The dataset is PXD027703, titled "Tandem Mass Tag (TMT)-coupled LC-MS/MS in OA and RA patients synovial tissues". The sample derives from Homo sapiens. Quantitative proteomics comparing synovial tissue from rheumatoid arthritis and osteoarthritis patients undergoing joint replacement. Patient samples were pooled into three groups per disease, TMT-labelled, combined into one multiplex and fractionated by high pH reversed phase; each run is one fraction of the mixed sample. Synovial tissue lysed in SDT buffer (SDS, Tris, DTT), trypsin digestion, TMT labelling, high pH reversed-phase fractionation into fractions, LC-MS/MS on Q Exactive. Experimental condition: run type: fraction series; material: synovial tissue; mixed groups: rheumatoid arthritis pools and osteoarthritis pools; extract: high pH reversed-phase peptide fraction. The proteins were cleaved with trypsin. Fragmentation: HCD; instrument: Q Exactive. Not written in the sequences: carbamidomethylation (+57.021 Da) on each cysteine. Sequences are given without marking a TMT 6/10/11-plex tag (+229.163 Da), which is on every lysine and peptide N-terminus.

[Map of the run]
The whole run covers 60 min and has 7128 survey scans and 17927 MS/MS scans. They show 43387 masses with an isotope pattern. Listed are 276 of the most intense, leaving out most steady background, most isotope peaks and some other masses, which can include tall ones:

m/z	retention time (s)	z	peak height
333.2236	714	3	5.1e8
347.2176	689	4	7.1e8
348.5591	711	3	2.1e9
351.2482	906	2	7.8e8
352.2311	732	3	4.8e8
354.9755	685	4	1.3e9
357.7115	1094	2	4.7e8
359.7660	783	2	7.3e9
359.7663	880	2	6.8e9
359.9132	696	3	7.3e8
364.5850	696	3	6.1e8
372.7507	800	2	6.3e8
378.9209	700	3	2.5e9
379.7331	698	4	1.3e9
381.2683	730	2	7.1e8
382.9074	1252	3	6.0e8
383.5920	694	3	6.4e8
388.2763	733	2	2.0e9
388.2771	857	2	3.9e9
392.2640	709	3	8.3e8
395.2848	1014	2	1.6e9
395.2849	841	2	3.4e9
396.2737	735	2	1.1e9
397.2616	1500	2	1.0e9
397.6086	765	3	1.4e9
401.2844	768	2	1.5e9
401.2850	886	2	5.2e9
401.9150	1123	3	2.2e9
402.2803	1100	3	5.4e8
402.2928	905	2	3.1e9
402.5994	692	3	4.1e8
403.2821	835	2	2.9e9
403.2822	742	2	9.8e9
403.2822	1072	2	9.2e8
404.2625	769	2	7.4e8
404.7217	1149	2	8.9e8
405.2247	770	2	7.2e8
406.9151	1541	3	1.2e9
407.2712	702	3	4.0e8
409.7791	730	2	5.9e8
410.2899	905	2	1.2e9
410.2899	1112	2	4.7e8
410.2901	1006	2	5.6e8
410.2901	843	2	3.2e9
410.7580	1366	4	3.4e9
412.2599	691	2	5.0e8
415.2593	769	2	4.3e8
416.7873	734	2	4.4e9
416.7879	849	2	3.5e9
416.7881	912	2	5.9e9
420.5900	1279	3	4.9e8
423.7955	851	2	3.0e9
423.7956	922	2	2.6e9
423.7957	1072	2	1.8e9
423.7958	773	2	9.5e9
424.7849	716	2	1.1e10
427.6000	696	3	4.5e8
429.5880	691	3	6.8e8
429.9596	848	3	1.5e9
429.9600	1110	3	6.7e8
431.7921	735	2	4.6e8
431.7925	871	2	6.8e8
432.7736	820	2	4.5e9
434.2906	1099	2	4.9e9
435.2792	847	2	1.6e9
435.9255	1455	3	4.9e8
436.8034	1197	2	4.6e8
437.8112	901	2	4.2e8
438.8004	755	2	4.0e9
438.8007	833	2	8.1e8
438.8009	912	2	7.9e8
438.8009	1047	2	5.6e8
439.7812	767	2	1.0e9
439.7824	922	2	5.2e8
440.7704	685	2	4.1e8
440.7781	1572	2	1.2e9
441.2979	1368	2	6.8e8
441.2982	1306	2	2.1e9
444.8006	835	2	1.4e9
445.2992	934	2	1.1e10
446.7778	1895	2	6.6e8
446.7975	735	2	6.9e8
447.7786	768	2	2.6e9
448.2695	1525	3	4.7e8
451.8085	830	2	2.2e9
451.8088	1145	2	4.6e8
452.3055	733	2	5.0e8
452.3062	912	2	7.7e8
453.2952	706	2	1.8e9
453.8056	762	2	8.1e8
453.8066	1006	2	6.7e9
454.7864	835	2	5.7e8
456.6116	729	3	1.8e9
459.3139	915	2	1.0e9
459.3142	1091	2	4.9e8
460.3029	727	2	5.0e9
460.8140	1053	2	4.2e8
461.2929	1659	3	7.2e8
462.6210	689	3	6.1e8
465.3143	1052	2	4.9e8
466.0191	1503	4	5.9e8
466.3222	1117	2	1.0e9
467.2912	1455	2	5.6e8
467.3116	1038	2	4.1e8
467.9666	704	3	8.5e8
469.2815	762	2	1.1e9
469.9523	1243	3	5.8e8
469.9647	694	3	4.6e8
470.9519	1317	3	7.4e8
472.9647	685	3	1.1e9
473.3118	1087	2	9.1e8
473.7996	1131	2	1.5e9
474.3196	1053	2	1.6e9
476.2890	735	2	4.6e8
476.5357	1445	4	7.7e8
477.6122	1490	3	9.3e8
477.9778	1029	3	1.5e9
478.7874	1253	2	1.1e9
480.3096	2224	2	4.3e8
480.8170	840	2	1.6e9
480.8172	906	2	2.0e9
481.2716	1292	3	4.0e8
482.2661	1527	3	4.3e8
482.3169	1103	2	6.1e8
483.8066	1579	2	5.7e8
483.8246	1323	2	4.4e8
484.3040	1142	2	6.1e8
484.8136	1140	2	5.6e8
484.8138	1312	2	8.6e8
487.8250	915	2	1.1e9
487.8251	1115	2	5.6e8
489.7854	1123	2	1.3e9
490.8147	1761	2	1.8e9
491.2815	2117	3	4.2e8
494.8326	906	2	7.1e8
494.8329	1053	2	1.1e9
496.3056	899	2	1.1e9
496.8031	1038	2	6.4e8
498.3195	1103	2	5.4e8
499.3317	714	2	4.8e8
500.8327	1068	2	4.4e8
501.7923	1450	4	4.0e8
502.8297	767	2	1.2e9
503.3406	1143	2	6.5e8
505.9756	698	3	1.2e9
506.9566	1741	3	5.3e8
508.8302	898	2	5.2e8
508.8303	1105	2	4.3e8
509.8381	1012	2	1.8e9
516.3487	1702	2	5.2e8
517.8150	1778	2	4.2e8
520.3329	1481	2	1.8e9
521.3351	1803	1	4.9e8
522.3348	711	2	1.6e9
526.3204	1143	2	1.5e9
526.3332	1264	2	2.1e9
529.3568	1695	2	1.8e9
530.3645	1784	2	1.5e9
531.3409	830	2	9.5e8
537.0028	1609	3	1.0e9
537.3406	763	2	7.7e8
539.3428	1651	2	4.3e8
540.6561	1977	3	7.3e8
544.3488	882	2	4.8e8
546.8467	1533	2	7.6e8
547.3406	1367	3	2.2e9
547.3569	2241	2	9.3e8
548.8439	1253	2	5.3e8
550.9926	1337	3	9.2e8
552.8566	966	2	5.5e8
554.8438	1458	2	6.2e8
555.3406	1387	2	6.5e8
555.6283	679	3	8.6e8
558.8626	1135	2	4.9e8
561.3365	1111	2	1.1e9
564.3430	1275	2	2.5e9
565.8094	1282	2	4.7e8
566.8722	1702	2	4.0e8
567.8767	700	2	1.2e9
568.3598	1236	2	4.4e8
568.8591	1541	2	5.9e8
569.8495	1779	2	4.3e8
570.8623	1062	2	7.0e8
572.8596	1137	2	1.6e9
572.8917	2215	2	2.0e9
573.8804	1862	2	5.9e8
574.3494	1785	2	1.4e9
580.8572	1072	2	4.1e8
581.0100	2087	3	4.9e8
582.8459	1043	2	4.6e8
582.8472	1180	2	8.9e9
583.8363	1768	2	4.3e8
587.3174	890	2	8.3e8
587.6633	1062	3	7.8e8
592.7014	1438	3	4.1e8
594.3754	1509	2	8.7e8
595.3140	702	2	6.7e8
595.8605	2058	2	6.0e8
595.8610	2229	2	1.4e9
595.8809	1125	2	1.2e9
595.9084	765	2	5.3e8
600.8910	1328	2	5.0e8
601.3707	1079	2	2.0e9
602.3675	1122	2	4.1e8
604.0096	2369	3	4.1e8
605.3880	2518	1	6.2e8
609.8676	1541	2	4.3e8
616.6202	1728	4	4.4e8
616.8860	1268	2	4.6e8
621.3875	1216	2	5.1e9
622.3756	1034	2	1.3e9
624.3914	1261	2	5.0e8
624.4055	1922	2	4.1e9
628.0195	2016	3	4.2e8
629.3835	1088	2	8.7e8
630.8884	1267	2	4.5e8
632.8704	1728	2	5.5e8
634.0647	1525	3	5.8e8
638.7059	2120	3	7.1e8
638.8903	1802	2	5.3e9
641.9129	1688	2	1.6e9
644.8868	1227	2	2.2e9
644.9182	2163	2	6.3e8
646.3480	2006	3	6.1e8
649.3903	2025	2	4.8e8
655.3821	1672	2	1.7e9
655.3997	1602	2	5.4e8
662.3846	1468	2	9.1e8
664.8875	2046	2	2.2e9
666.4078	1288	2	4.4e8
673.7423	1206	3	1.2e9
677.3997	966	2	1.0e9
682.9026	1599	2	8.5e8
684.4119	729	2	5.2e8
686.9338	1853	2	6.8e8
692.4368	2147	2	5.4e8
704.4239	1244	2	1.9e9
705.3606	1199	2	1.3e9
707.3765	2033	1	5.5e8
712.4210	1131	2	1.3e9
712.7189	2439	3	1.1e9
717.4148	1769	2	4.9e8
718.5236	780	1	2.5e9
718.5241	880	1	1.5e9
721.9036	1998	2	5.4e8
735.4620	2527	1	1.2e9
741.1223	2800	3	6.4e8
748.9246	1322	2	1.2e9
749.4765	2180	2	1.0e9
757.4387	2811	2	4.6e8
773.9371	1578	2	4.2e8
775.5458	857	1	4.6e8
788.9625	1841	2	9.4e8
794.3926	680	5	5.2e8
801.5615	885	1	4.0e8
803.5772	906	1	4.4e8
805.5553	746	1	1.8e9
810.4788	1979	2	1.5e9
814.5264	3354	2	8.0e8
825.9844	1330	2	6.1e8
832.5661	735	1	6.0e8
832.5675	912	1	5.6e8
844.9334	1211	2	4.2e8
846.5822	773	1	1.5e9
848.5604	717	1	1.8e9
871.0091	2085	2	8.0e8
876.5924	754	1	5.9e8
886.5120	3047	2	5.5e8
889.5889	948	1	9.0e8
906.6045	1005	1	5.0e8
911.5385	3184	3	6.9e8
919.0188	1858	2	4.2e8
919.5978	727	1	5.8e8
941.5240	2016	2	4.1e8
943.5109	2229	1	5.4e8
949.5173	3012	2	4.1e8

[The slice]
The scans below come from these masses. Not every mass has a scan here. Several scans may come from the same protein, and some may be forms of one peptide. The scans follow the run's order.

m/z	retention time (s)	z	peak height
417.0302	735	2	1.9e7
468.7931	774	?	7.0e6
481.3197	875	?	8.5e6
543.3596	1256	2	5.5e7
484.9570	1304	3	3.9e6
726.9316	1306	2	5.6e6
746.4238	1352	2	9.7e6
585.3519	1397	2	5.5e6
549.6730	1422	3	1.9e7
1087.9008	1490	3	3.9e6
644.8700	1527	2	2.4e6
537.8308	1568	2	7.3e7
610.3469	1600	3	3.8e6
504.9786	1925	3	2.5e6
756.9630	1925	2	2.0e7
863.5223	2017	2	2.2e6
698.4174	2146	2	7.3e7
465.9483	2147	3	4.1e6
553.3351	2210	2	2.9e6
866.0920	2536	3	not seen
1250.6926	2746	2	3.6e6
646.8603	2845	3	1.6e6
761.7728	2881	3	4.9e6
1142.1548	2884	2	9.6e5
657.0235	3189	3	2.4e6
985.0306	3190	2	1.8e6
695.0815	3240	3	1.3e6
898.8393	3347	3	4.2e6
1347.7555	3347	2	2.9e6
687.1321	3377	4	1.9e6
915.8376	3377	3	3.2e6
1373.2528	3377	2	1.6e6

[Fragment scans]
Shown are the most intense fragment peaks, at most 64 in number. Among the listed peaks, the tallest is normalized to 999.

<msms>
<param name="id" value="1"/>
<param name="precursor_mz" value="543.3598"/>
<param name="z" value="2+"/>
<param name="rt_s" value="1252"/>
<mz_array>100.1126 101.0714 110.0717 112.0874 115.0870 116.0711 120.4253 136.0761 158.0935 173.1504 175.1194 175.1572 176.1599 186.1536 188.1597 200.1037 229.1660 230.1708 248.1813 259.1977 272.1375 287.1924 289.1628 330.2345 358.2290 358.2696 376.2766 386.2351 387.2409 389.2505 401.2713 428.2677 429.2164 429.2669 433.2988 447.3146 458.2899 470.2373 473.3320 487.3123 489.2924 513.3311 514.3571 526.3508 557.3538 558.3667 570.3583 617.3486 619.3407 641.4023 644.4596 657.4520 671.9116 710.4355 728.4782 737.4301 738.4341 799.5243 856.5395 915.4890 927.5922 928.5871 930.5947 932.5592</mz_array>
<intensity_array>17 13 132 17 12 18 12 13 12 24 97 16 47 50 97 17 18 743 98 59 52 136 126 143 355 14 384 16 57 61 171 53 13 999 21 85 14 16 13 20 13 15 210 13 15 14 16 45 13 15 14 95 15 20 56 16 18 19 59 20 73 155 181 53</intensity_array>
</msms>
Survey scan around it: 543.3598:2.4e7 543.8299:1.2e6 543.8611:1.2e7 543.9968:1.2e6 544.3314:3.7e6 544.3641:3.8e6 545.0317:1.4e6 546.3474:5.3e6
Marked peaks: 230.1708 cleaved tag; 259.1977 a1; 287.1924 b1; 330.2345 a2; 358.2290 b2; 376.2766 y1; 401.2713 a3; 429.2669 b3; 447.3146 y2; 657.4520 y4; 710.4355 b6; 799.5243 y6
Call: GAAIPAK [fairly confident, 90%]

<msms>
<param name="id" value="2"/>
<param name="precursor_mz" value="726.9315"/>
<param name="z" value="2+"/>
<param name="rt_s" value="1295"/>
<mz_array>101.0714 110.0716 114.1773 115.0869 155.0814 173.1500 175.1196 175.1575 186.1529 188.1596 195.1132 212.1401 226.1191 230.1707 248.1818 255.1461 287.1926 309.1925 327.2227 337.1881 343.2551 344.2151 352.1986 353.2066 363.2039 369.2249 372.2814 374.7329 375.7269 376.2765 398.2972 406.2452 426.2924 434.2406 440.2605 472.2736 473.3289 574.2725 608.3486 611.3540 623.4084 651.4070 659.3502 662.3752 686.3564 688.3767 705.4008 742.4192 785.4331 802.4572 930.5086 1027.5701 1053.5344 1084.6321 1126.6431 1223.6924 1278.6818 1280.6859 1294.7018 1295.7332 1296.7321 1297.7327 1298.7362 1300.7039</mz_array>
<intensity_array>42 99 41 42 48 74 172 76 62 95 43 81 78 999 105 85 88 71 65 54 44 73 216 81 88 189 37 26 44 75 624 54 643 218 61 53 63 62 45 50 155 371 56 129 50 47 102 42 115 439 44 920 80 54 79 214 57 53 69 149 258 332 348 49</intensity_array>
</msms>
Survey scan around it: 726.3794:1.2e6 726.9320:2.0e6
Marked peaks: 101.0714 immonium Q; 175.1196 y1; 195.1132 int. PP; 226.1191 int. PQ; 230.1707 cleaved tag; 255.1461 y2-NH3; 327.2227 b1; 337.1881 int. PPAA; 352.1986 y3-NH3; 353.2066 y7++; 363.2039 int. PPPA; 369.2249 y3; 398.2972 a2; 426.2924 b2; 434.2406 int. PPPAA; 440.2605 y4; 608.3486 y6; 623.4084 a4; 651.4070 b4; 688.3767 y7-NH3; 705.4008 y7; 785.4331 y8-NH3; 802.4572 y8; 930.5086 y9; 1027.5701 y10; 1084.6321 b9; 1126.6431 y11
Call: PVPQPPPAAPPR [confident, 99%]

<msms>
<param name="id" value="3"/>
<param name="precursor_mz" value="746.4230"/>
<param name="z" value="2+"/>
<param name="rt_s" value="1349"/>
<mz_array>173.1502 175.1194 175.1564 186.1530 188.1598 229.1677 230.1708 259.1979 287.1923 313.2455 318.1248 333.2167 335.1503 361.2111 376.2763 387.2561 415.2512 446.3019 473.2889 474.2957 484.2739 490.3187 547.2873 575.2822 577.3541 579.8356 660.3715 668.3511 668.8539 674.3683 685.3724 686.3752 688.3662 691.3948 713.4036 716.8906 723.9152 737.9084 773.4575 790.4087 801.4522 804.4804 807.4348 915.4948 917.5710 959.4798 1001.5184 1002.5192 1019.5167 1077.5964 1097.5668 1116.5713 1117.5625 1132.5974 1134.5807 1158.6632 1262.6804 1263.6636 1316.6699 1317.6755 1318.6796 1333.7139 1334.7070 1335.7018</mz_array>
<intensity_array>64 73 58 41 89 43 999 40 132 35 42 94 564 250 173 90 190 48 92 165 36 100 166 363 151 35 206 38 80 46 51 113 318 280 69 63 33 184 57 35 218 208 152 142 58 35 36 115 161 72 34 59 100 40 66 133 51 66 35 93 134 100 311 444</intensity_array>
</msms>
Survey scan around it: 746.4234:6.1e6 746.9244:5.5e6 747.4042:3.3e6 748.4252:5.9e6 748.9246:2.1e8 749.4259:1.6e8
Marked peaks: 230.1708 cleaved tag; 259.1979 a1; 287.1923 b1; 376.2763 y1; 387.2561 a2; 415.2512 b2; 473.2889 y2-NH3; 490.3187 y2; 547.2873 a3; 575.2822 b3; 577.3541 y3; 660.3715 a4; 674.3683 y4-NH3; 688.3662 b4; 691.3948 y4; 737.9084 parent-NH3++; 773.4575 a5; 801.4522 b5; 804.4804 y5; 915.4948 b6; 917.5710 y6; 1002.5192 b7; 1077.5964 y7; 1116.5713 b8
Call: GQCIINSNK [confident, 99%]

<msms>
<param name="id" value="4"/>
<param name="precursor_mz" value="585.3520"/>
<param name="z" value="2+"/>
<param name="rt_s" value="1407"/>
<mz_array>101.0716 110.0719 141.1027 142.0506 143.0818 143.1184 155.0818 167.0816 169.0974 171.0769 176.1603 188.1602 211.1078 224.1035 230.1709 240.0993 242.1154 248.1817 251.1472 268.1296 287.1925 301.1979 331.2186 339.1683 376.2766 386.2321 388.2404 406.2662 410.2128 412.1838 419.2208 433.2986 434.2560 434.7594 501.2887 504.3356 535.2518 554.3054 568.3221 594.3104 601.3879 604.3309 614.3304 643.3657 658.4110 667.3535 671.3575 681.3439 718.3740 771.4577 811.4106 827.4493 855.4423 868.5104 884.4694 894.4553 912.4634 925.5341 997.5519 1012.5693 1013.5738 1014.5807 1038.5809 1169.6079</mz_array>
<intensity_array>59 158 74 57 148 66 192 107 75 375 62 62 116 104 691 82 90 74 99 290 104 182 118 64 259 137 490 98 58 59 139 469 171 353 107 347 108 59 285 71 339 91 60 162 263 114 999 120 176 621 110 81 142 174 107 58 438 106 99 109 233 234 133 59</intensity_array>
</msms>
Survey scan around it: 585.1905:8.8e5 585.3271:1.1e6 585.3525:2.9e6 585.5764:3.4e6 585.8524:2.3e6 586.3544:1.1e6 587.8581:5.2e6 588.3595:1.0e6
Marked peaks: 230.1709 cleaved tag; 287.1925 b1; 376.2766 y1; 594.3104 b4; 681.3439 b5
Call: GGSYSLK [tentative, 45%]

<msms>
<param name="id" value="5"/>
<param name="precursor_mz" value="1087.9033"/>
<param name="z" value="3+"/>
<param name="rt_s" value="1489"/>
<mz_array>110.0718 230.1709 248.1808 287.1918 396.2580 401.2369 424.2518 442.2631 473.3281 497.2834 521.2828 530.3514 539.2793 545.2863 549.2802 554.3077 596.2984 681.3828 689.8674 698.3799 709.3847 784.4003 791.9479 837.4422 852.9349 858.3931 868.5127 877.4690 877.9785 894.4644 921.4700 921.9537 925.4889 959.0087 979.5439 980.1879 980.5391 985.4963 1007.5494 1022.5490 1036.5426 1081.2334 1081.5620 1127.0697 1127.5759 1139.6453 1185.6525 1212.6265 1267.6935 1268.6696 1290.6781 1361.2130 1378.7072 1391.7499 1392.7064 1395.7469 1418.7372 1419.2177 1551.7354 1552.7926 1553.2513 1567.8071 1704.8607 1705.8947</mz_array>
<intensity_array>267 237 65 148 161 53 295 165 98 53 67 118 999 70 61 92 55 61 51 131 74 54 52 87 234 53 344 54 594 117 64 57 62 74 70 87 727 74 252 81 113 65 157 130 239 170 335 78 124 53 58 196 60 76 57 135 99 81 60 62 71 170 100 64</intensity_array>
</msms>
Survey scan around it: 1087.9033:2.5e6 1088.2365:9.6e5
Marked peaks: nothing assigned
Call: none found

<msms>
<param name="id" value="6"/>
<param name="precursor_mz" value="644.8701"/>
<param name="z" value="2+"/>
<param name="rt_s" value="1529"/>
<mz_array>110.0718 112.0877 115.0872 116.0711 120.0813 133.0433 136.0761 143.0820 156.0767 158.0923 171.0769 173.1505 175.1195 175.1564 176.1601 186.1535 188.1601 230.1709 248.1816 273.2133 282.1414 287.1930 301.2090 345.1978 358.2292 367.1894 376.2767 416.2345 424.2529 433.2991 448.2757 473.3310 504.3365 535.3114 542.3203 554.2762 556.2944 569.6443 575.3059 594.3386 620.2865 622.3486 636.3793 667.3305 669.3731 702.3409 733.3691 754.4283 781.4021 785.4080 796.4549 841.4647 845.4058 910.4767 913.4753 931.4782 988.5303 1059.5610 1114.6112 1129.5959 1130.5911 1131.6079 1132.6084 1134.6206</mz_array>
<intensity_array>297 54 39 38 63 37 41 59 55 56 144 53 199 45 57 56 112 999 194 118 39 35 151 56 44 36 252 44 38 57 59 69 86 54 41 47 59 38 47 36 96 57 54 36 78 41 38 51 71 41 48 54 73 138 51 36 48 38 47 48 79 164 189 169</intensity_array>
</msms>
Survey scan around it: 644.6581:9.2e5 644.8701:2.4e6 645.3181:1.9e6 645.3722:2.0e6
Marked peaks: 120.0813 immonium F; 136.0761 immonium Y; 230.1709 cleaved tag; 273.2133 a1; 301.2090 b1; 376.2767 y1; 448.2757 b2; 504.3365 y2; 535.3114 b3; 622.3486 b4; 754.4283 y4; 785.4080 b5; 841.4647 y5; 913.4753 b6; 988.5303 y6
Call: AFSSYQK [confident, 99%]

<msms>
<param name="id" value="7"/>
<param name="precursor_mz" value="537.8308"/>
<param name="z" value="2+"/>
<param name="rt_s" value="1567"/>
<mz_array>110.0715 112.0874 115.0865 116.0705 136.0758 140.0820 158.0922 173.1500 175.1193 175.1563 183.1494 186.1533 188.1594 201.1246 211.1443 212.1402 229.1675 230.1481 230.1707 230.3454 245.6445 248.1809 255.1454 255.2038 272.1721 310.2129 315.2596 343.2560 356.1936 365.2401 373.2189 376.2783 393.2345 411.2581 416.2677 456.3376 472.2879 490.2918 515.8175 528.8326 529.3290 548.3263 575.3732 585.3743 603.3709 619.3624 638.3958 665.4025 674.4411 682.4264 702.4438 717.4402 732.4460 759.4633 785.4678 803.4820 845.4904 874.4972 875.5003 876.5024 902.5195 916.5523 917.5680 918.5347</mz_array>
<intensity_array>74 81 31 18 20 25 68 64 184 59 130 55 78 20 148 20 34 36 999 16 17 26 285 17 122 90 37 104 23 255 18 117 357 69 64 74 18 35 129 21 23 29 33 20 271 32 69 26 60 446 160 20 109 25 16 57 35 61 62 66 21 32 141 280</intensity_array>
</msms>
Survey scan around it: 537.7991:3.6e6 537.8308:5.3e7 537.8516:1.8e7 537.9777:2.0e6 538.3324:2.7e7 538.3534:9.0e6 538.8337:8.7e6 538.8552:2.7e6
Marked peaks: 112.0874 immonium R-NH3; 136.0758 immonium Y; 158.0922 y1-NH3; 175.1193 y1; 230.1707 cleaved tag; 255.1454 y2-NH3; 272.1721 y2; 310.2129 int. PIV; 356.1936 y3-NH3; 365.2401 a1; 373.2189 y3; 393.2345 b1; 411.2581 int. PIVT; 472.2879 y4; 490.2918 b2; 575.3732 a3; 585.3743 y5; 603.3709 b3; 665.4025 y6-NH3; 674.4411 a4; 682.4264 y6; 702.4438 b4; 785.4678 b5-H2O; 803.4820 b5
Call: YPIVTPR [confident, 99%]

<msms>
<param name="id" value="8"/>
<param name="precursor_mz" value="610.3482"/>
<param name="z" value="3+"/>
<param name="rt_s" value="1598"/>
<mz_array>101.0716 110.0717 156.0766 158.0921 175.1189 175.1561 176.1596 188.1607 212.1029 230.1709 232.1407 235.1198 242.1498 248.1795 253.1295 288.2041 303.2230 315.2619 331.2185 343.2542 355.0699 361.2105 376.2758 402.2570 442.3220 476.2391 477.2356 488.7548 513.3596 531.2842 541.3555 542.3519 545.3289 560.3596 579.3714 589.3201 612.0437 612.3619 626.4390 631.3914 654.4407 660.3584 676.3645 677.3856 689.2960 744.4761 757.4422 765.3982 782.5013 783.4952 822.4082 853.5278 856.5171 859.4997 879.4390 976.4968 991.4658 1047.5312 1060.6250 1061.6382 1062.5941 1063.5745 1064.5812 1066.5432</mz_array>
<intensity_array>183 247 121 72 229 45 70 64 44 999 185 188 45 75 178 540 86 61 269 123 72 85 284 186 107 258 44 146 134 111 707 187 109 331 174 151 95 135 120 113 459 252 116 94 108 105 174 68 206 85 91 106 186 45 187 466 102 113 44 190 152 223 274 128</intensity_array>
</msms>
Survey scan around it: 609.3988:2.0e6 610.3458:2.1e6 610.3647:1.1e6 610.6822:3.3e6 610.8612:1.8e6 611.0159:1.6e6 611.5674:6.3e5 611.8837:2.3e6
Marked peaks: 101.0716 immonium Q; 110.0717 immonium H; 158.0921 y1-NH3; 175.1189 y1; 212.1029 int. PGG; 230.1709 cleaved tag; 288.2041 y2; 303.2230 a1; 331.2185 b1; 488.7548 y9++; 513.3596 a3; 531.2842 y4; 541.3555 b3; 654.4407 b4; 765.3982 y6; 782.5013 b5; 822.4082 y7; 853.5278 b6; 879.4390 y8; 976.4968 y9; 1047.5312 y10
Call: TPLLQAPGGPHQDLR [confident, 99%]

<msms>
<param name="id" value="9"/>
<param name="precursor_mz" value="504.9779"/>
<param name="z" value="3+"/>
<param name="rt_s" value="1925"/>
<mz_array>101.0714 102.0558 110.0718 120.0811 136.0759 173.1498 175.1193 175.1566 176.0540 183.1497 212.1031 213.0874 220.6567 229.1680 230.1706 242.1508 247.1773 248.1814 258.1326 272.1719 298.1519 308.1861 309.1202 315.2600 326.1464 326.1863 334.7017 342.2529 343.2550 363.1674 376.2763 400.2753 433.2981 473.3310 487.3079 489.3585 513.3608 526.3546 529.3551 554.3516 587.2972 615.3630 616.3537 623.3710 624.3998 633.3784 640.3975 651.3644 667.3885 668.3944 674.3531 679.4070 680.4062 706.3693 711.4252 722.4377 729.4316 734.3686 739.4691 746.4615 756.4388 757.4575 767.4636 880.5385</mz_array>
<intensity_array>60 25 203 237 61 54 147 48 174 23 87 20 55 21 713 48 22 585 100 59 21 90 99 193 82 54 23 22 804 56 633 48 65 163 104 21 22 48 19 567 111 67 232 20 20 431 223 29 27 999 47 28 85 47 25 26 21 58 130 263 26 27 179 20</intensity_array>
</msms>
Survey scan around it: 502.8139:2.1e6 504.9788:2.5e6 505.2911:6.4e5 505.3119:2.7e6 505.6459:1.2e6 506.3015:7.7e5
Marked peaks: 101.0714 immonium Q; 102.0558 immonium E; 212.1031 int. PN; 230.1706 cleaved tag; 242.1508 int. LQ; 308.1861 y3-H2O++; 315.2600 a1; 326.1464 int. PNN; 343.2550 b1; 376.2763 y1; 487.3079 y2-H2O; 526.3546 a3; 554.3516 b3; 615.3630 y3-H2O; 616.3537 y3-NH3; 633.3784 y3; 640.3975 a4; 651.3644 b4-NH3; 668.3944 b4; 729.4316 y4-NH3; 739.4691 a5; 746.4615 y4; 767.4636 b5
Call: LPNNVLQEK [confident, 99%]

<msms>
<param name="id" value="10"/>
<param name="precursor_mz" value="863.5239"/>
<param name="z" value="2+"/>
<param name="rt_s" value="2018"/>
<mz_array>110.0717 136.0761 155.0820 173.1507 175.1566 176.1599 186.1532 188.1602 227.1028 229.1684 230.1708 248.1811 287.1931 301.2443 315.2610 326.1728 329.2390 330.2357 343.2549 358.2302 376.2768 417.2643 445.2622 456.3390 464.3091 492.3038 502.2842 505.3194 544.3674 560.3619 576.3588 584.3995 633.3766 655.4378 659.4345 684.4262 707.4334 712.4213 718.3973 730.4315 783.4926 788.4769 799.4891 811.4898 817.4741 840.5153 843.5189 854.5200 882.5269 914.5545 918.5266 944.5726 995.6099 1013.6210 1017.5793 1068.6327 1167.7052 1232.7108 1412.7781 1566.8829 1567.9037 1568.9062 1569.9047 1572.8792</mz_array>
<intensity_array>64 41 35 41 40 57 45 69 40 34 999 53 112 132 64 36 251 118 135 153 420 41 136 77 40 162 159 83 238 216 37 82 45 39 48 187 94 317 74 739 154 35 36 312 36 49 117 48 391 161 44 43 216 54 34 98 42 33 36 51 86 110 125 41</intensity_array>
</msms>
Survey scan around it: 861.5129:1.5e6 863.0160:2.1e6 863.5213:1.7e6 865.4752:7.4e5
Marked peaks: 155.0820 int. GP; 230.1708 cleaved tag; 287.1931 b1; 330.2357 a2; 358.2302 b2; 376.2768 y1; 417.2643 a3; 445.2622 b3; 502.2842 b4; 505.3194 y2; 576.3588 y3; 633.3766 y4; 684.4262 a6; 712.4213 b6; 730.4315 y5; 783.4926 a7; 811.4898 b7; 843.5189 y6; 882.5269 b8; 914.5545 y7; 995.6099 b9; 1013.6210 y8
Call: GASGPLVALPGAEK as its M+1 isotope [confident, 99%]

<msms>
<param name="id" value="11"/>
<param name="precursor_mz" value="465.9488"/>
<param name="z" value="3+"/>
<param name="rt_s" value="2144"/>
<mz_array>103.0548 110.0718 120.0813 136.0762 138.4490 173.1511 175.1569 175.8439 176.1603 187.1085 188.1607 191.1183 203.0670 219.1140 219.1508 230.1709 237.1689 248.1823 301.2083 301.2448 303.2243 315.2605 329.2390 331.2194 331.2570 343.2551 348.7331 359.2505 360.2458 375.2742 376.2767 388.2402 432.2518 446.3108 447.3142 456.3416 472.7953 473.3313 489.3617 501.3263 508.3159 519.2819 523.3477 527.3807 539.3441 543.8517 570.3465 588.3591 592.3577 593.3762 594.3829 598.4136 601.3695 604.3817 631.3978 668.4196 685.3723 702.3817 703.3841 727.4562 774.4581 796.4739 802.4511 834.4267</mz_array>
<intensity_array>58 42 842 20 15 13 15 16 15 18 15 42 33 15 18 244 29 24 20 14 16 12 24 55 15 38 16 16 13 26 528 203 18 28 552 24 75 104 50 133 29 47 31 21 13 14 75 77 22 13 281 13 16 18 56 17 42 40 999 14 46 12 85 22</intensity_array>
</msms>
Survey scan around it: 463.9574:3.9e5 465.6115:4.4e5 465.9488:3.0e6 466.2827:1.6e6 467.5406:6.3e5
Marked peaks: 120.0813 immonium F; 191.1183 int. FA-CO; 203.0670 int. SD; 219.1140 int. FA; 230.1709 cleaved tag; 303.2243 a1; 331.2194 b1; 359.2505 y1-NH3; 360.2458 a2; 376.2767 y1; 388.2402 b2; 447.3142 y2; 473.3313 a3; 501.3263 b3; 570.3465 b4-H2O; 588.3591 b4; 594.3829 y3; 685.3723 b5-H2O; 703.3841 b5; 774.4581 a6; 802.4511 b6
Call: TGISDVFAK [confident, 99%]

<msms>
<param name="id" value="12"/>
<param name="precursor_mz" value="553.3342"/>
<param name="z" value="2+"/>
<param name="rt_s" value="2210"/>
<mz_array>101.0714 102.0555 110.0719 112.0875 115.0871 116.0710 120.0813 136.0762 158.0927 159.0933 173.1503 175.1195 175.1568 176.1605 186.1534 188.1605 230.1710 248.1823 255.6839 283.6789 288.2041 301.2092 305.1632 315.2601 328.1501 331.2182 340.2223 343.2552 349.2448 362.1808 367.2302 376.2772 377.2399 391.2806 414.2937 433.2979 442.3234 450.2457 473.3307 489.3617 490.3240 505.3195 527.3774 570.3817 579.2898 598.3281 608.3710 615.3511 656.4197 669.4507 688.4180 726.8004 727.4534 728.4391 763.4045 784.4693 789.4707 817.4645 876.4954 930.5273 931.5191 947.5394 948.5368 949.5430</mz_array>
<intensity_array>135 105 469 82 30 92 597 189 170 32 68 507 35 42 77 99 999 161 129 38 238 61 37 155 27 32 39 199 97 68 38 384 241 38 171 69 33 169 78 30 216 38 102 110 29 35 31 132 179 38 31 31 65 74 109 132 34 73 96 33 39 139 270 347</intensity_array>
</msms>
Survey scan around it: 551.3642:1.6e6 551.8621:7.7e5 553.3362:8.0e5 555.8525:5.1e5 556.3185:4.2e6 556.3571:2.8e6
Marked peaks: 102.0555 immonium E; 112.0875 immonium R-NH3; 120.0813 immonium F; 158.0927 y1-NH3; 175.1195 y1; 230.1710 cleaved tag; 305.1632 y2-NH3; 315.2601 a1; 343.2552 b1; 362.1808 y3-NH3; 414.2937 b2; 450.2457 y4; 527.3774 b3; 579.2898 y5; 656.4197 b4; 727.4534 b5; 763.4045 y7; 784.4693 b6
Call: LAIEAGFR [confident, 99%]

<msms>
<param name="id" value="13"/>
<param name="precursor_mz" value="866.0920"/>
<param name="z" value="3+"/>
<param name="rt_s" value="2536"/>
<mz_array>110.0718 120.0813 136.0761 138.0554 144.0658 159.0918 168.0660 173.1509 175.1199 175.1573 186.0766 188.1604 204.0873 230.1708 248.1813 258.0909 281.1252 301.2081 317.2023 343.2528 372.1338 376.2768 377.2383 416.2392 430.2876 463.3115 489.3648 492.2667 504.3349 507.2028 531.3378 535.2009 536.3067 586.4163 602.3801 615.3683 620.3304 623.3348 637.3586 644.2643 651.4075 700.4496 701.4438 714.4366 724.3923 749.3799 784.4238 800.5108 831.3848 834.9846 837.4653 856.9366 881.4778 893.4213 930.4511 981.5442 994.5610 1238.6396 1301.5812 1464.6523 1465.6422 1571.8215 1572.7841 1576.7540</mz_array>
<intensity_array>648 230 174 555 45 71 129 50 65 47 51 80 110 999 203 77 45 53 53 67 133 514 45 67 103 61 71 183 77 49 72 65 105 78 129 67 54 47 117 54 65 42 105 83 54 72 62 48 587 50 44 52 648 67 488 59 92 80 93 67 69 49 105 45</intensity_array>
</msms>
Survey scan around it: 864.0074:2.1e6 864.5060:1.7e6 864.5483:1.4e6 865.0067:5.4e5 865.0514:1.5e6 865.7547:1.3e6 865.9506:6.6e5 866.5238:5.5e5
Marked peaks: 110.0718 immonium H; 120.0813 immonium F; 136.0761 immonium Y; 159.0918 immonium W; 230.1708 cleaved tag; 258.0909 int. PC; 372.1338 int. PCN; 376.2768 y1; 416.2392 b2; 535.2009 int. PCNY; 536.3067 y2; 620.3304 y3-NH3; 637.3586 y3; 784.4238 y4; 831.3848 b5; 881.4778 y5; 930.4511 b6; 994.5610 y6; 1301.5812 b9; 1464.6523 b10
Call: GEWNDVPCNYHLPFTCK as its M+1 isotope [confident, 99%]

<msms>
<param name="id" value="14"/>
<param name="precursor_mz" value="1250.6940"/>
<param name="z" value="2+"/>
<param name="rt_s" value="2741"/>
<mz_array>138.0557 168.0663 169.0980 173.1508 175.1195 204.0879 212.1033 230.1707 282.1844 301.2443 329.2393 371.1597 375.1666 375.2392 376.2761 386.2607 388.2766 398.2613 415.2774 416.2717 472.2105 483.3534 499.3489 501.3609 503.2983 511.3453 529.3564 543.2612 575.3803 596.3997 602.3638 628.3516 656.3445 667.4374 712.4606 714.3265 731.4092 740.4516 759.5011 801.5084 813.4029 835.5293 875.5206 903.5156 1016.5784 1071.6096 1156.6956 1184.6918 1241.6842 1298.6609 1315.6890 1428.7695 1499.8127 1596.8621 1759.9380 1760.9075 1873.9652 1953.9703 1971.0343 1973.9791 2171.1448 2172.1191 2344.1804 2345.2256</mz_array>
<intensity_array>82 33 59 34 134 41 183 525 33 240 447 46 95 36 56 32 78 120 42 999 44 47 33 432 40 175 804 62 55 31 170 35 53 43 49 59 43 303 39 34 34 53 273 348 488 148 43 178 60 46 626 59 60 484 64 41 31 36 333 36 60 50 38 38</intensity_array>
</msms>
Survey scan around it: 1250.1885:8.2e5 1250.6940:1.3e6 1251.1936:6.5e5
Marked peaks: 169.0980 int. PA; 175.1195 y1; 212.1033 int. PN; 230.1707 cleaved tag; 282.1844 int. PAI; 301.2443 a1; 329.2393 b1; 371.1597 int. PSDA; 375.1666 int. PNY; 375.2392 y3; 388.2766 a2; 398.2613 b2-H2O; 416.2717 b2; 501.3609 a3; 503.2983 y4; 511.3453 b3-H2O; 529.3564 b3; 543.2612 int. PNYPA; 602.3638 y5; 656.3445 int. PNYPAI; 712.4606 a5; 731.4092 y6; 740.4516 b5; 875.5206 a6; 903.5156 b6; 1016.5784 y9; 1071.6096 b8; 1156.6956 a9; 1184.6918 b9; 1241.6842 parent-NH3++; 1298.6609 y12-NH3; 1315.6890 y12; 1428.7695 y13; 1499.8127 y14; 1596.8621 y15; 1759.9380 y16; 1873.9652 y17; 1971.0343 y18; 2171.1448 y20
Call: VSLPNYPAIPSDATLEVQSLR as its M+1 isotope [confident, 99%]

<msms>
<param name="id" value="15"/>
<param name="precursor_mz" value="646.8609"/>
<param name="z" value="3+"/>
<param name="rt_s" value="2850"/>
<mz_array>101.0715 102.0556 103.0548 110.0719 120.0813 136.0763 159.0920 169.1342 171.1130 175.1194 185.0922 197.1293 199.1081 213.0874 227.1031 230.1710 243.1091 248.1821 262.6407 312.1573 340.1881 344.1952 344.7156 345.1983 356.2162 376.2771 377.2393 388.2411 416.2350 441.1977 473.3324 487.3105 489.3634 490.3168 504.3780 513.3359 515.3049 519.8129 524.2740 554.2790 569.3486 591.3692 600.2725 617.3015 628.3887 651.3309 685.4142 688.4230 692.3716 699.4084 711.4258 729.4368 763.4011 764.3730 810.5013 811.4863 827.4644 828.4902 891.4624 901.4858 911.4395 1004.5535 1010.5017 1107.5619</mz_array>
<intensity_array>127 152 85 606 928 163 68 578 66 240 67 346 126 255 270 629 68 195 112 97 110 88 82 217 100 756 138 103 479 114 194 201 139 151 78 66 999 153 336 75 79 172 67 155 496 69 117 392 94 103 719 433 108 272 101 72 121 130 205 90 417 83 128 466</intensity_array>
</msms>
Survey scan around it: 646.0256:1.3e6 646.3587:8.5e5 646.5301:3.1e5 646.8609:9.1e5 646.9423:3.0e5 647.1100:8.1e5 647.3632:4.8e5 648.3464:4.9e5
Marked peaks: nothing assigned
Call: no peptide assigned
Several fragments fit a peptide of similar m/z: DAVITVPVFFNQAER (3+, m/z 645.69): 175.1194 y1; 416.2350 b2; 515.3049 b3; 617.3015 y5; 628.3887 b4; 729.4368 b5; 764.3730 y6; 911.4395 y7; 1010.5017 y8; 1107.5619 y9

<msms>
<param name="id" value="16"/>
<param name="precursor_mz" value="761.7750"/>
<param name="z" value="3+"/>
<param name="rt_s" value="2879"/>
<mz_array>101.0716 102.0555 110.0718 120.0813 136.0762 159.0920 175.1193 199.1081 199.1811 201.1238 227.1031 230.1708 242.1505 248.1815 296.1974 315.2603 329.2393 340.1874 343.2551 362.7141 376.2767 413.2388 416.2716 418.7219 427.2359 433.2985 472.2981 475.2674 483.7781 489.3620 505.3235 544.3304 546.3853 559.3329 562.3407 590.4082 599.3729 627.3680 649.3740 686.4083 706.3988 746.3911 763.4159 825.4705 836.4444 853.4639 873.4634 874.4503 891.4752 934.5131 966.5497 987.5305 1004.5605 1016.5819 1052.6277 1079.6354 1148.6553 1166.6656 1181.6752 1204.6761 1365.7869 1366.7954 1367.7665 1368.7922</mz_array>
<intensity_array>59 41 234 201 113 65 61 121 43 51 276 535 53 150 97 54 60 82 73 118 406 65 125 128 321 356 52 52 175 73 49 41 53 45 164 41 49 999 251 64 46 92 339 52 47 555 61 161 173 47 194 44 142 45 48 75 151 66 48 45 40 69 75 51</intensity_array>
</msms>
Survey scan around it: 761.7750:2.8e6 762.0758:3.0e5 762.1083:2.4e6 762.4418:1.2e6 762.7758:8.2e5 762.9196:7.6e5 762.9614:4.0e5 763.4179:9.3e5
Marked peaks: 101.0716 immonium Q; 102.0555 immonium E; 199.1081 int. PE-CO; 201.1238 int. LS; 227.1031 int. PE; 230.1708 cleaved tag; 242.1505 int. LQ; 329.2393 b1; 340.1874 int. PEL; 376.2767 y1; 416.2716 b2; 433.2985 y2; 544.3304 y3-H2O; 562.3407 y3; 599.3729 a4; 627.3680 b4; 649.3740 y4; 746.3911 y5-NH3; 763.4159 y5; 825.4705 a6; 836.4444 b6-NH3; 853.4639 b6; 873.4634 y6-H2O; 874.4503 y6-NH3; 891.4752 y6; 966.5497 b7; 987.5305 y7-NH3; 1004.5605 y7; 1079.6354 b8; 1148.6553 b9-H2O; 1166.6656 b9; 1204.6761 y9
Call: VSPNPELLSLLQNSEGK [confident, 99%]

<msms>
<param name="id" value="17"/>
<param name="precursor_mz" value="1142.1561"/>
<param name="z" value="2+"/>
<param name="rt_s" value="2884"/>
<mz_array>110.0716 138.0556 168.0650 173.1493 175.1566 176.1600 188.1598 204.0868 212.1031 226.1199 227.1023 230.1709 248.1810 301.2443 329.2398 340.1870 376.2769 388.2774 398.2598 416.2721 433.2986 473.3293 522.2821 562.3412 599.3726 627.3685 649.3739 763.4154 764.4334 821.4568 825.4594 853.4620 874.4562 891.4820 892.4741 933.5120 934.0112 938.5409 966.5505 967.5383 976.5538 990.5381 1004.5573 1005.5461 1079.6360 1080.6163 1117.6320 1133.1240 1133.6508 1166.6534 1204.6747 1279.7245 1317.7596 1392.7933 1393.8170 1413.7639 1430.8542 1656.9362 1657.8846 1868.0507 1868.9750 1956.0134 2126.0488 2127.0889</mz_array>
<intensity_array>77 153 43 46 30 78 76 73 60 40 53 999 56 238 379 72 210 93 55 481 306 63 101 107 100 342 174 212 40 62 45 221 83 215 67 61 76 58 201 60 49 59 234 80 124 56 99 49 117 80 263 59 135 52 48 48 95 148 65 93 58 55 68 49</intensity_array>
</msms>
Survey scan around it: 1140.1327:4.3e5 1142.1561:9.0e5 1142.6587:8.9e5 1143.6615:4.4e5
The same neutral mass as scan 16, in a different charge state and at about the same time. The peaks in common include scan 16's y1, y2, y3, y4, y5, y6, y7 and y9.
Marked peaks: 212.1031 int. PN; 227.1023 int. PE; 230.1709 cleaved tag; 301.2443 a1; 329.2398 b1; 340.1870 int. PEL; 376.2769 y1; 388.2774 a2; 398.2598 b2-H2O; 416.2721 b2; 433.2986 y2; 562.3412 y3; 599.3726 a4; 627.3685 b4; 649.3739 y4; 763.4154 y5; 853.4620 b6; 874.4562 y6-NH3; 891.4820 y6; 966.5505 b7; 1004.5573 y7; 1079.6360 b8; 1117.6320 y8; 1133.6508 parent-NH3++; 1166.6534 b9; 1204.6747 y9; 1317.7596 y10; 1430.8542 y11; 1656.9362 y13; 1868.0507 y15
Call: VSPNPELLSLLQNSEGK [confident, 99%]

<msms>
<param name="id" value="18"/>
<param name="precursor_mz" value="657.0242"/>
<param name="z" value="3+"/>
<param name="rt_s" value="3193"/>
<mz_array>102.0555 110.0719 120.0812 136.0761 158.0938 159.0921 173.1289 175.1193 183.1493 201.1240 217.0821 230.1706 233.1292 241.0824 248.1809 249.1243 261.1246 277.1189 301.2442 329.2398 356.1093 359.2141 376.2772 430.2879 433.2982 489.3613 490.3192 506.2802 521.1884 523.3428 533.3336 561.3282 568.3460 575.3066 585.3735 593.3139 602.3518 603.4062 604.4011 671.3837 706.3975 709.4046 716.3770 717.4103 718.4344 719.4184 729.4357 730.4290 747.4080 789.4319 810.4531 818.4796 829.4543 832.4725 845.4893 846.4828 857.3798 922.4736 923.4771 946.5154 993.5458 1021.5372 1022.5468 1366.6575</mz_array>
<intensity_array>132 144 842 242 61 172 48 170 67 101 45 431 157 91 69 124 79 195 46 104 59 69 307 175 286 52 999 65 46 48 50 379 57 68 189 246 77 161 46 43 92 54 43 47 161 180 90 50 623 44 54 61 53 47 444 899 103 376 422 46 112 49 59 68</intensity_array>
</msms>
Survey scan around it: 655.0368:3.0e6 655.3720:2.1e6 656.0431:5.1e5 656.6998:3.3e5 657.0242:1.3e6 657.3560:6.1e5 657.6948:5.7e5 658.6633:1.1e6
Marked peaks: 102.0555 immonium E; 120.0812 immonium F; 159.0921 immonium W; 230.1706 cleaved tag; 249.1243 int. FE-CO; 277.1189 int. FE; 301.2442 a1; 329.2398 b1; 376.2772 y1; 430.2879 b2; 433.2982 y2; 490.3192 y3; 521.1884 int. FEED; 533.3336 a3; 561.3282 b3; 603.4062 y4; 718.4344 y5; 719.4184 a4; 747.4080 b4; 818.4796 a5; 846.4828 b5; 993.5458 b6; 1366.6575 b9
Call: VTMWVFEEDIGGK [confident, 99%]

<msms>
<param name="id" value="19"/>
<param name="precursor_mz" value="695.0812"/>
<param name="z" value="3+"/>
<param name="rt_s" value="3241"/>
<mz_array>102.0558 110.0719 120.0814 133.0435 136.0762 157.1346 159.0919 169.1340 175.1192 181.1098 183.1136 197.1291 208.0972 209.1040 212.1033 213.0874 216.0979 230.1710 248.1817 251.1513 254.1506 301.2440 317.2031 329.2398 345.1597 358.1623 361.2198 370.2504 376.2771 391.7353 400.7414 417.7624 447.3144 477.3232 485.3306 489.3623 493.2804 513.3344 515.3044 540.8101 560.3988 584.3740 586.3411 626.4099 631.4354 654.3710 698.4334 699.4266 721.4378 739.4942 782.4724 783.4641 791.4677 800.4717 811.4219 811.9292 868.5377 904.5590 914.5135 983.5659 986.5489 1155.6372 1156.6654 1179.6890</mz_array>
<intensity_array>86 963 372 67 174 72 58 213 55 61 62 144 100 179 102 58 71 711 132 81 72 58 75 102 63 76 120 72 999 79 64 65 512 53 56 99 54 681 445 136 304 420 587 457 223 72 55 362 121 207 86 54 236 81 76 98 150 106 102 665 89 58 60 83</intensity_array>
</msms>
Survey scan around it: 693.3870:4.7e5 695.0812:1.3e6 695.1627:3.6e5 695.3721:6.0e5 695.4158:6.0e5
Marked peaks: 102.0558 immonium E; 133.0435 immonium C(cam); 230.1710 cleaved tag; 317.2031 b1; 345.1597 int. LCA; 358.1623 int. LED; 376.2771 y1; 447.3144 y2; 485.3306 a3; 560.3988 y3; 626.4099 b4; 631.4354 y4; 654.3710 int. PVLCAL; 739.4942 b5; 791.4677 y5; 868.5377 b6; 904.5590 y6; 983.5659 b7; 1179.6890 b9
Call: SPVLLEDPVLCALAK [confident, 99%]

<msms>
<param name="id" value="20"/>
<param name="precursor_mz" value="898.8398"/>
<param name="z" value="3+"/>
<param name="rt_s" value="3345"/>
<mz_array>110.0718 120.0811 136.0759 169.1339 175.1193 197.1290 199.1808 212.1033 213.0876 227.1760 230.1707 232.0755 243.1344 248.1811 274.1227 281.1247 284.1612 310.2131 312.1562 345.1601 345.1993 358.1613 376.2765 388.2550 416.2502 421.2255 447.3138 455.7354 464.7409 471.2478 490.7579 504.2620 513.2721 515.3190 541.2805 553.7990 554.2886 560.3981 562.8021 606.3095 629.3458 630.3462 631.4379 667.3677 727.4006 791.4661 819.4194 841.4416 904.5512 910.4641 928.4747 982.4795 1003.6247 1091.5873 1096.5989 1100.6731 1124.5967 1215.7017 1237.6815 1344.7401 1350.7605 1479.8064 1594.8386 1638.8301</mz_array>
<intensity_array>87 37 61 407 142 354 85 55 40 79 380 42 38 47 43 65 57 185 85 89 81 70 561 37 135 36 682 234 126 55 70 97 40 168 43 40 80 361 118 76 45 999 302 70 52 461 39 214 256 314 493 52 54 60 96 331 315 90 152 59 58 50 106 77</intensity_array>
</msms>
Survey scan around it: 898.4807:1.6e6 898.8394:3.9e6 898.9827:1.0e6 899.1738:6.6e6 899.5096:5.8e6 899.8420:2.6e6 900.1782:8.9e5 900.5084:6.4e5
Against scan 19, this peptide measures about 611.28 Da heavier. The peaks in common include that scan's y1, y2, y3, y4, y5 and y6. Shifted by that mass: that scan's b1 to 928.4747 (b6 here), b4 to 1237.6815 (b9 here), b5 to 1350.7605 (b10 here), b6 to 1479.8064 (b11 here), b7 to 1594.8386 (b12 here).
Marked peaks: 169.1339 int. PV-CO; 197.1290 int. PV; 199.1808 int. LL-CO; 212.1033 int. PN; 213.0876 int. DP; 227.1760 int. LL; 230.1707 cleaved tag; 232.0755 int. CA; 243.1344 int. LE; 274.1227 int. LC; 284.1612 int. SPV; 310.2131 int. PVL; 312.1562 int. VDP; 345.1601 int. LCA; 358.1613 int. LED; 376.2765 y1; 388.2550 a1; 416.2502 b1; 447.3138 y2; 471.2478 int. LLED; 515.3190 b2; 541.2805 int. PVLCA; 560.3981 y3; 630.3462 b3; 631.4379 y4; 667.3677 int. PVLLED; 727.4006 b4; 791.4661 y5; 841.4416 b5; 904.5512 y6; 910.4641 b6-H2O; 928.4747 b6; 1003.6247 y7; 1096.5989 a8; 1100.6731 y8; 1124.5967 b8; 1215.7017 y9; 1237.6815 b9; 1344.7401 y10; 1350.7605 b10; 1479.8064 b11; 1594.8386 b12
Call: WVDPNSPVLLEDPVLCALAK [confident, 99%]
Apparently also in the isolation window: DFNVGGYIQAVLDR (2+, m/z 898.48): 175.1193 y1; 606.3095 b3; 819.4194 b6; 982.4795 b7; 1091.5873 y10

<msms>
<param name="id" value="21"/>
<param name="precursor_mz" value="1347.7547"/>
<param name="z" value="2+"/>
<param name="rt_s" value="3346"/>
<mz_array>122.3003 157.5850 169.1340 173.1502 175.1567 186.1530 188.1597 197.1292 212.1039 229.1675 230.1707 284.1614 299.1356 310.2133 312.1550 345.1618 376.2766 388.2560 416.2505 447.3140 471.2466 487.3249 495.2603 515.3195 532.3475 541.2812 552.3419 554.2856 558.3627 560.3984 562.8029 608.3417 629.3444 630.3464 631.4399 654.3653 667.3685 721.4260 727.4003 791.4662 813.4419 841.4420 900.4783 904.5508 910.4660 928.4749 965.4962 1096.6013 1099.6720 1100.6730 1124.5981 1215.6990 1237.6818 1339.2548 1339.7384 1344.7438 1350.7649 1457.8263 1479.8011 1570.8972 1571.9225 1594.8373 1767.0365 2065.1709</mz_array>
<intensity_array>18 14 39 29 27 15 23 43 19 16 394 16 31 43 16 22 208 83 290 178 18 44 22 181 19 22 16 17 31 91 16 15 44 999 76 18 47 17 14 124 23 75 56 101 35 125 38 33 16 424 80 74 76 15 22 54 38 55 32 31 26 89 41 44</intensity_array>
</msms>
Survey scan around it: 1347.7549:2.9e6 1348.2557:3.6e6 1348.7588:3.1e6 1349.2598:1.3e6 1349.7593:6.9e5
Same neutral mass as scan 20, at another charge and at about the same time. The peaks in common include that scan's y2, y3, y4, y5, y6, y8, y9 and y10.
Marked peaks: 169.1340 int. PV-CO; 197.1292 int. PV; 212.1039 int. PN; 230.1707 cleaved tag; 284.1614 int. SPV; 299.1356 int. PNS; 310.2133 int. PVL; 312.1550 int. VDP; 345.1618 int. LCA; 376.2766 y1; 388.2560 a1; 416.2505 b1; 447.3140 y2; 471.2466 int. LLED; 487.3249 a2; 495.2603 int. PNSPV; 515.3195 b2; 541.2812 int. PVLCA; 552.3419 int. PVLLE; 560.3984 y3; 608.3417 int. PNSPVL; 630.3464 b3; 631.4399 y4; 654.3653 int. PVLCAL; 667.3685 int. PVLLED; 727.4003 b4; 791.4662 y5; 813.4419 a5; 841.4420 b5; 900.4783 a6; 904.5508 y6; 910.4660 b6-H2O; 928.4749 b6; 1096.6013 a8; 1100.6730 y8; 1124.5981 b8; 1215.6990 y9; 1237.6818 b9; 1344.7438 y10; 1350.7649 b10; 1457.8263 y11; 1479.8011 b11; 1594.8373 b12; 1767.0365 y14; 2065.1709 y17
Call: WVDPNSPVLLEDPVLCALAK [confident, 99%]

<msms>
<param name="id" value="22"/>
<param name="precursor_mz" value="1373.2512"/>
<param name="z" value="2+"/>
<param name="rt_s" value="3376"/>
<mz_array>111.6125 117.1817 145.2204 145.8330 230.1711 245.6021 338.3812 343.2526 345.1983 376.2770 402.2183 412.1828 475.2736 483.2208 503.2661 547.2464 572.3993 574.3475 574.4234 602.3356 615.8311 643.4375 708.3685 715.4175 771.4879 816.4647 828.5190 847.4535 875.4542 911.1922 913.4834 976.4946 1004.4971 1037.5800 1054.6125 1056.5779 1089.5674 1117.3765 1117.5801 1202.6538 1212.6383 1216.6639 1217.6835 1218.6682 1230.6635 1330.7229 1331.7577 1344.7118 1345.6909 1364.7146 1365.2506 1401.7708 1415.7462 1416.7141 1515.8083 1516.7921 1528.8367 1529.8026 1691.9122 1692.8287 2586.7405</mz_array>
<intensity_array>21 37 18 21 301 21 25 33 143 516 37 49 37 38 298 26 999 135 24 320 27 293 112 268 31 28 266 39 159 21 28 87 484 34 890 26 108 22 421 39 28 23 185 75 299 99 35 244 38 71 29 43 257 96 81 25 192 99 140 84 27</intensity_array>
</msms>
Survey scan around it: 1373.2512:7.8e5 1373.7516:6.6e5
Marked peaks: 230.1711 cleaved tag; 345.1983 b1; 376.2770 y1; 402.2183 b2; 412.1828 int. PEGQ; 475.2736 a3; 483.2208 int. PEGQA; 503.2661 b3; 572.3993 y3; 602.3356 b4; 643.4375 y4; 715.4175 b5; 771.4879 y5; 828.5190 y6; 847.4535 a6; 875.4542 b6; 976.4946 a7; 1004.4971 b7; 1037.5800 y8-NH3; 1054.6125 y8; 1117.5801 b8; 1212.6383 b9-H2O; 1217.6835 y9; 1230.6635 b9; 1344.7118 b10; 1415.7462 b11; 1528.8367 b12; 1691.9122 b13
Call: DGTVLCELINALYPEGQAPVK [confident, 99%]

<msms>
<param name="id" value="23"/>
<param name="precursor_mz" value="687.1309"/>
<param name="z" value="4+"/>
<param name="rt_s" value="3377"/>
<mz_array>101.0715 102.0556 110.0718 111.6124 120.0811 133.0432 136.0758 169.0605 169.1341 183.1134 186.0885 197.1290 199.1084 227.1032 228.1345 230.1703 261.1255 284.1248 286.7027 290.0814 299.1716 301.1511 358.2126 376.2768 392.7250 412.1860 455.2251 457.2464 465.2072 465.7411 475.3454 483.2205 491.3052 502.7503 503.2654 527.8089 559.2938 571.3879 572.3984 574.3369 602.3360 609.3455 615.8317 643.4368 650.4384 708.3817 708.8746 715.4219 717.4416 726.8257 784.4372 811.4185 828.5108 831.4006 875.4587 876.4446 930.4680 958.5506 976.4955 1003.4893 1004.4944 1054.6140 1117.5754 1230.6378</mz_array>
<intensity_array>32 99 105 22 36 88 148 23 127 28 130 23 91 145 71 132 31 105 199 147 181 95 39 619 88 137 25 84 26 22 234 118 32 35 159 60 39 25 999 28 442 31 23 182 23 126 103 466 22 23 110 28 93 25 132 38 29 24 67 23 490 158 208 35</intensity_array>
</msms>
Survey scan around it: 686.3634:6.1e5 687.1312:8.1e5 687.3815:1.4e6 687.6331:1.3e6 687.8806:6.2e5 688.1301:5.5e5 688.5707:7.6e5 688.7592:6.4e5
Same neutral mass as scan 22, in a different charge state and at about the same time. Shared peaks include scan 22's b6, b7, b8, y1, y3, y4, y6 and y8.
Marked peaks: 101.0715 immonium Q; 102.0556 immonium E; 133.0432 immonium C(cam); 136.0758 immonium Y; 169.1341 int. PV-CO; 186.0885 int. NA; 197.1290 int. PV; 199.1084 int. PE-CO; 227.1032 int. PE; 228.1345 int. IN; 230.1703 cleaved tag; 261.1255 int. YP; 284.1248 int. PEG; 286.7027 y3++; 290.0814 int. CE; 299.1716 int. INA; 376.2768 y1; 412.1860 int. PEGQ; 475.3454 y2; 483.2205 int. PEGQA; 503.2654 b3; 527.8089 y8++; 572.3984 y3; 574.3369 a4; 602.3360 b4; 609.3455 y9++; 643.4368 y4; 715.4219 b5; 828.5108 y6; 875.4587 b6; 976.4955 a7; 1004.4944 b7; 1054.6140 y8; 1117.5754 b8
Call: DGTVLCELINALYPEGQAPVK [confident, 99%]

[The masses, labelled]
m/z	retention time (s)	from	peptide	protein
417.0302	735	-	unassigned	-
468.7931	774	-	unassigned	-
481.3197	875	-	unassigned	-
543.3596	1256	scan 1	GAAIPAK	NCL
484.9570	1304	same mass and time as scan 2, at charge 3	PVPQPPPAAPPR	ANGPTL2
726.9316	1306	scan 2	PVPQPPPAAPPR	ANGPTL2
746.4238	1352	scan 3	GQCIINSNK	AFM
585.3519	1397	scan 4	GGSYSLK (only a guess)	ANGPTL2 (or a close relative), if the peptide is right
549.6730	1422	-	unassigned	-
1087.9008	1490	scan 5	unassigned	-
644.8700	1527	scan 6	AFSSYQK	AFM
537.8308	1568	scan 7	YPIVTPR	ACAN
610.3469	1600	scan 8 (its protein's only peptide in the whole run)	TPLLQAPGGPHQDLR	TCIRG1 (rests on one peptide)
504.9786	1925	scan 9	LPNNVLQEK	AFM
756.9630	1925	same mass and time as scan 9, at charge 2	LPNNVLQEK	AFM
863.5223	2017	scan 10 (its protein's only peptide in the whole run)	GASGPLVALPGAEK as its M+1 isotope	SYNPO2 (rests on one peptide)
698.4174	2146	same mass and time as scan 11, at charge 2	TGISDVFAK	NCL
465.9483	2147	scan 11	TGISDVFAK	NCL
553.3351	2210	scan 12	LAIEAGFR	AKR1C1 (or a close relative)
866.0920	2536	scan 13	GEWNDVPCNYHLPFTCK as its M+1 isotope	ACAN
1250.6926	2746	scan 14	VSLPNYPAIPSDATLEVQSLR as its M+1 isotope	ACAN
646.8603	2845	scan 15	unassigned	-
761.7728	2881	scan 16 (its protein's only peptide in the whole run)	VSPNPELLSLLQNSEGK	SYNPO2 (rests on one peptide)
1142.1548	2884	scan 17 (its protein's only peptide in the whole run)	VSPNPELLSLLQNSEGK	SYNPO2 (rests on one peptide)
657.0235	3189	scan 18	VTMWVFEEDIGGK	GPD1
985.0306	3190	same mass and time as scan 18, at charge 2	VTMWVFEEDIGGK	GPD1
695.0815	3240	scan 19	SPVLLEDPVLCALAK	AKR1C1 (or a close relative)
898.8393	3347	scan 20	WVDPNSPVLLEDPVLCALAK	AKR1C1 (or a close relative)
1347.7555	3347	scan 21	WVDPNSPVLLEDPVLCALAK	AKR1C1 (or a close relative)
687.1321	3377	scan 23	DGTVLCELINALYPEGQAPVK	TAGLN2
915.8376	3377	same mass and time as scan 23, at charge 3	DGTVLCELINALYPEGQAPVK	TAGLN2
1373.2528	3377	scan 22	DGTVLCELINALYPEGQAPVK	TAGLN2

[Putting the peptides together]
- Scans 1 and 11: 2 peptides of Nucleolin (NCL, P19338). These scans cover residues 126-132 and 325-333 of its 710 residues.
- Scans 3, 6 and 9: 3 peptides of Afamin (AFM, P43652). These scans cover residues 89-97, 215-221 and 311-319 of its 599 residues.
- Scans 7, 13 and 14: 3 peptides of Aggrecan core protein (ACAN, P16112). These scans cover residues 104-124, 634-640 and 2425-2441 of its 2530 residues.
- Scans 10, 16 and 17: 2 peptides of Synaptopodin-2 (SYNPO2, Q9UMS6). These scans cover residues 210-223 and 704-720 of its 1093 residues.
- Scans 12, 19, 20 and 21: 3 peptides of Aldo-keto reductase family 1 member C1 (AKR1C1, Q04828). These scans cover residues 40-47 and 227-246 of its 323 residues. Each could also come from a close relative.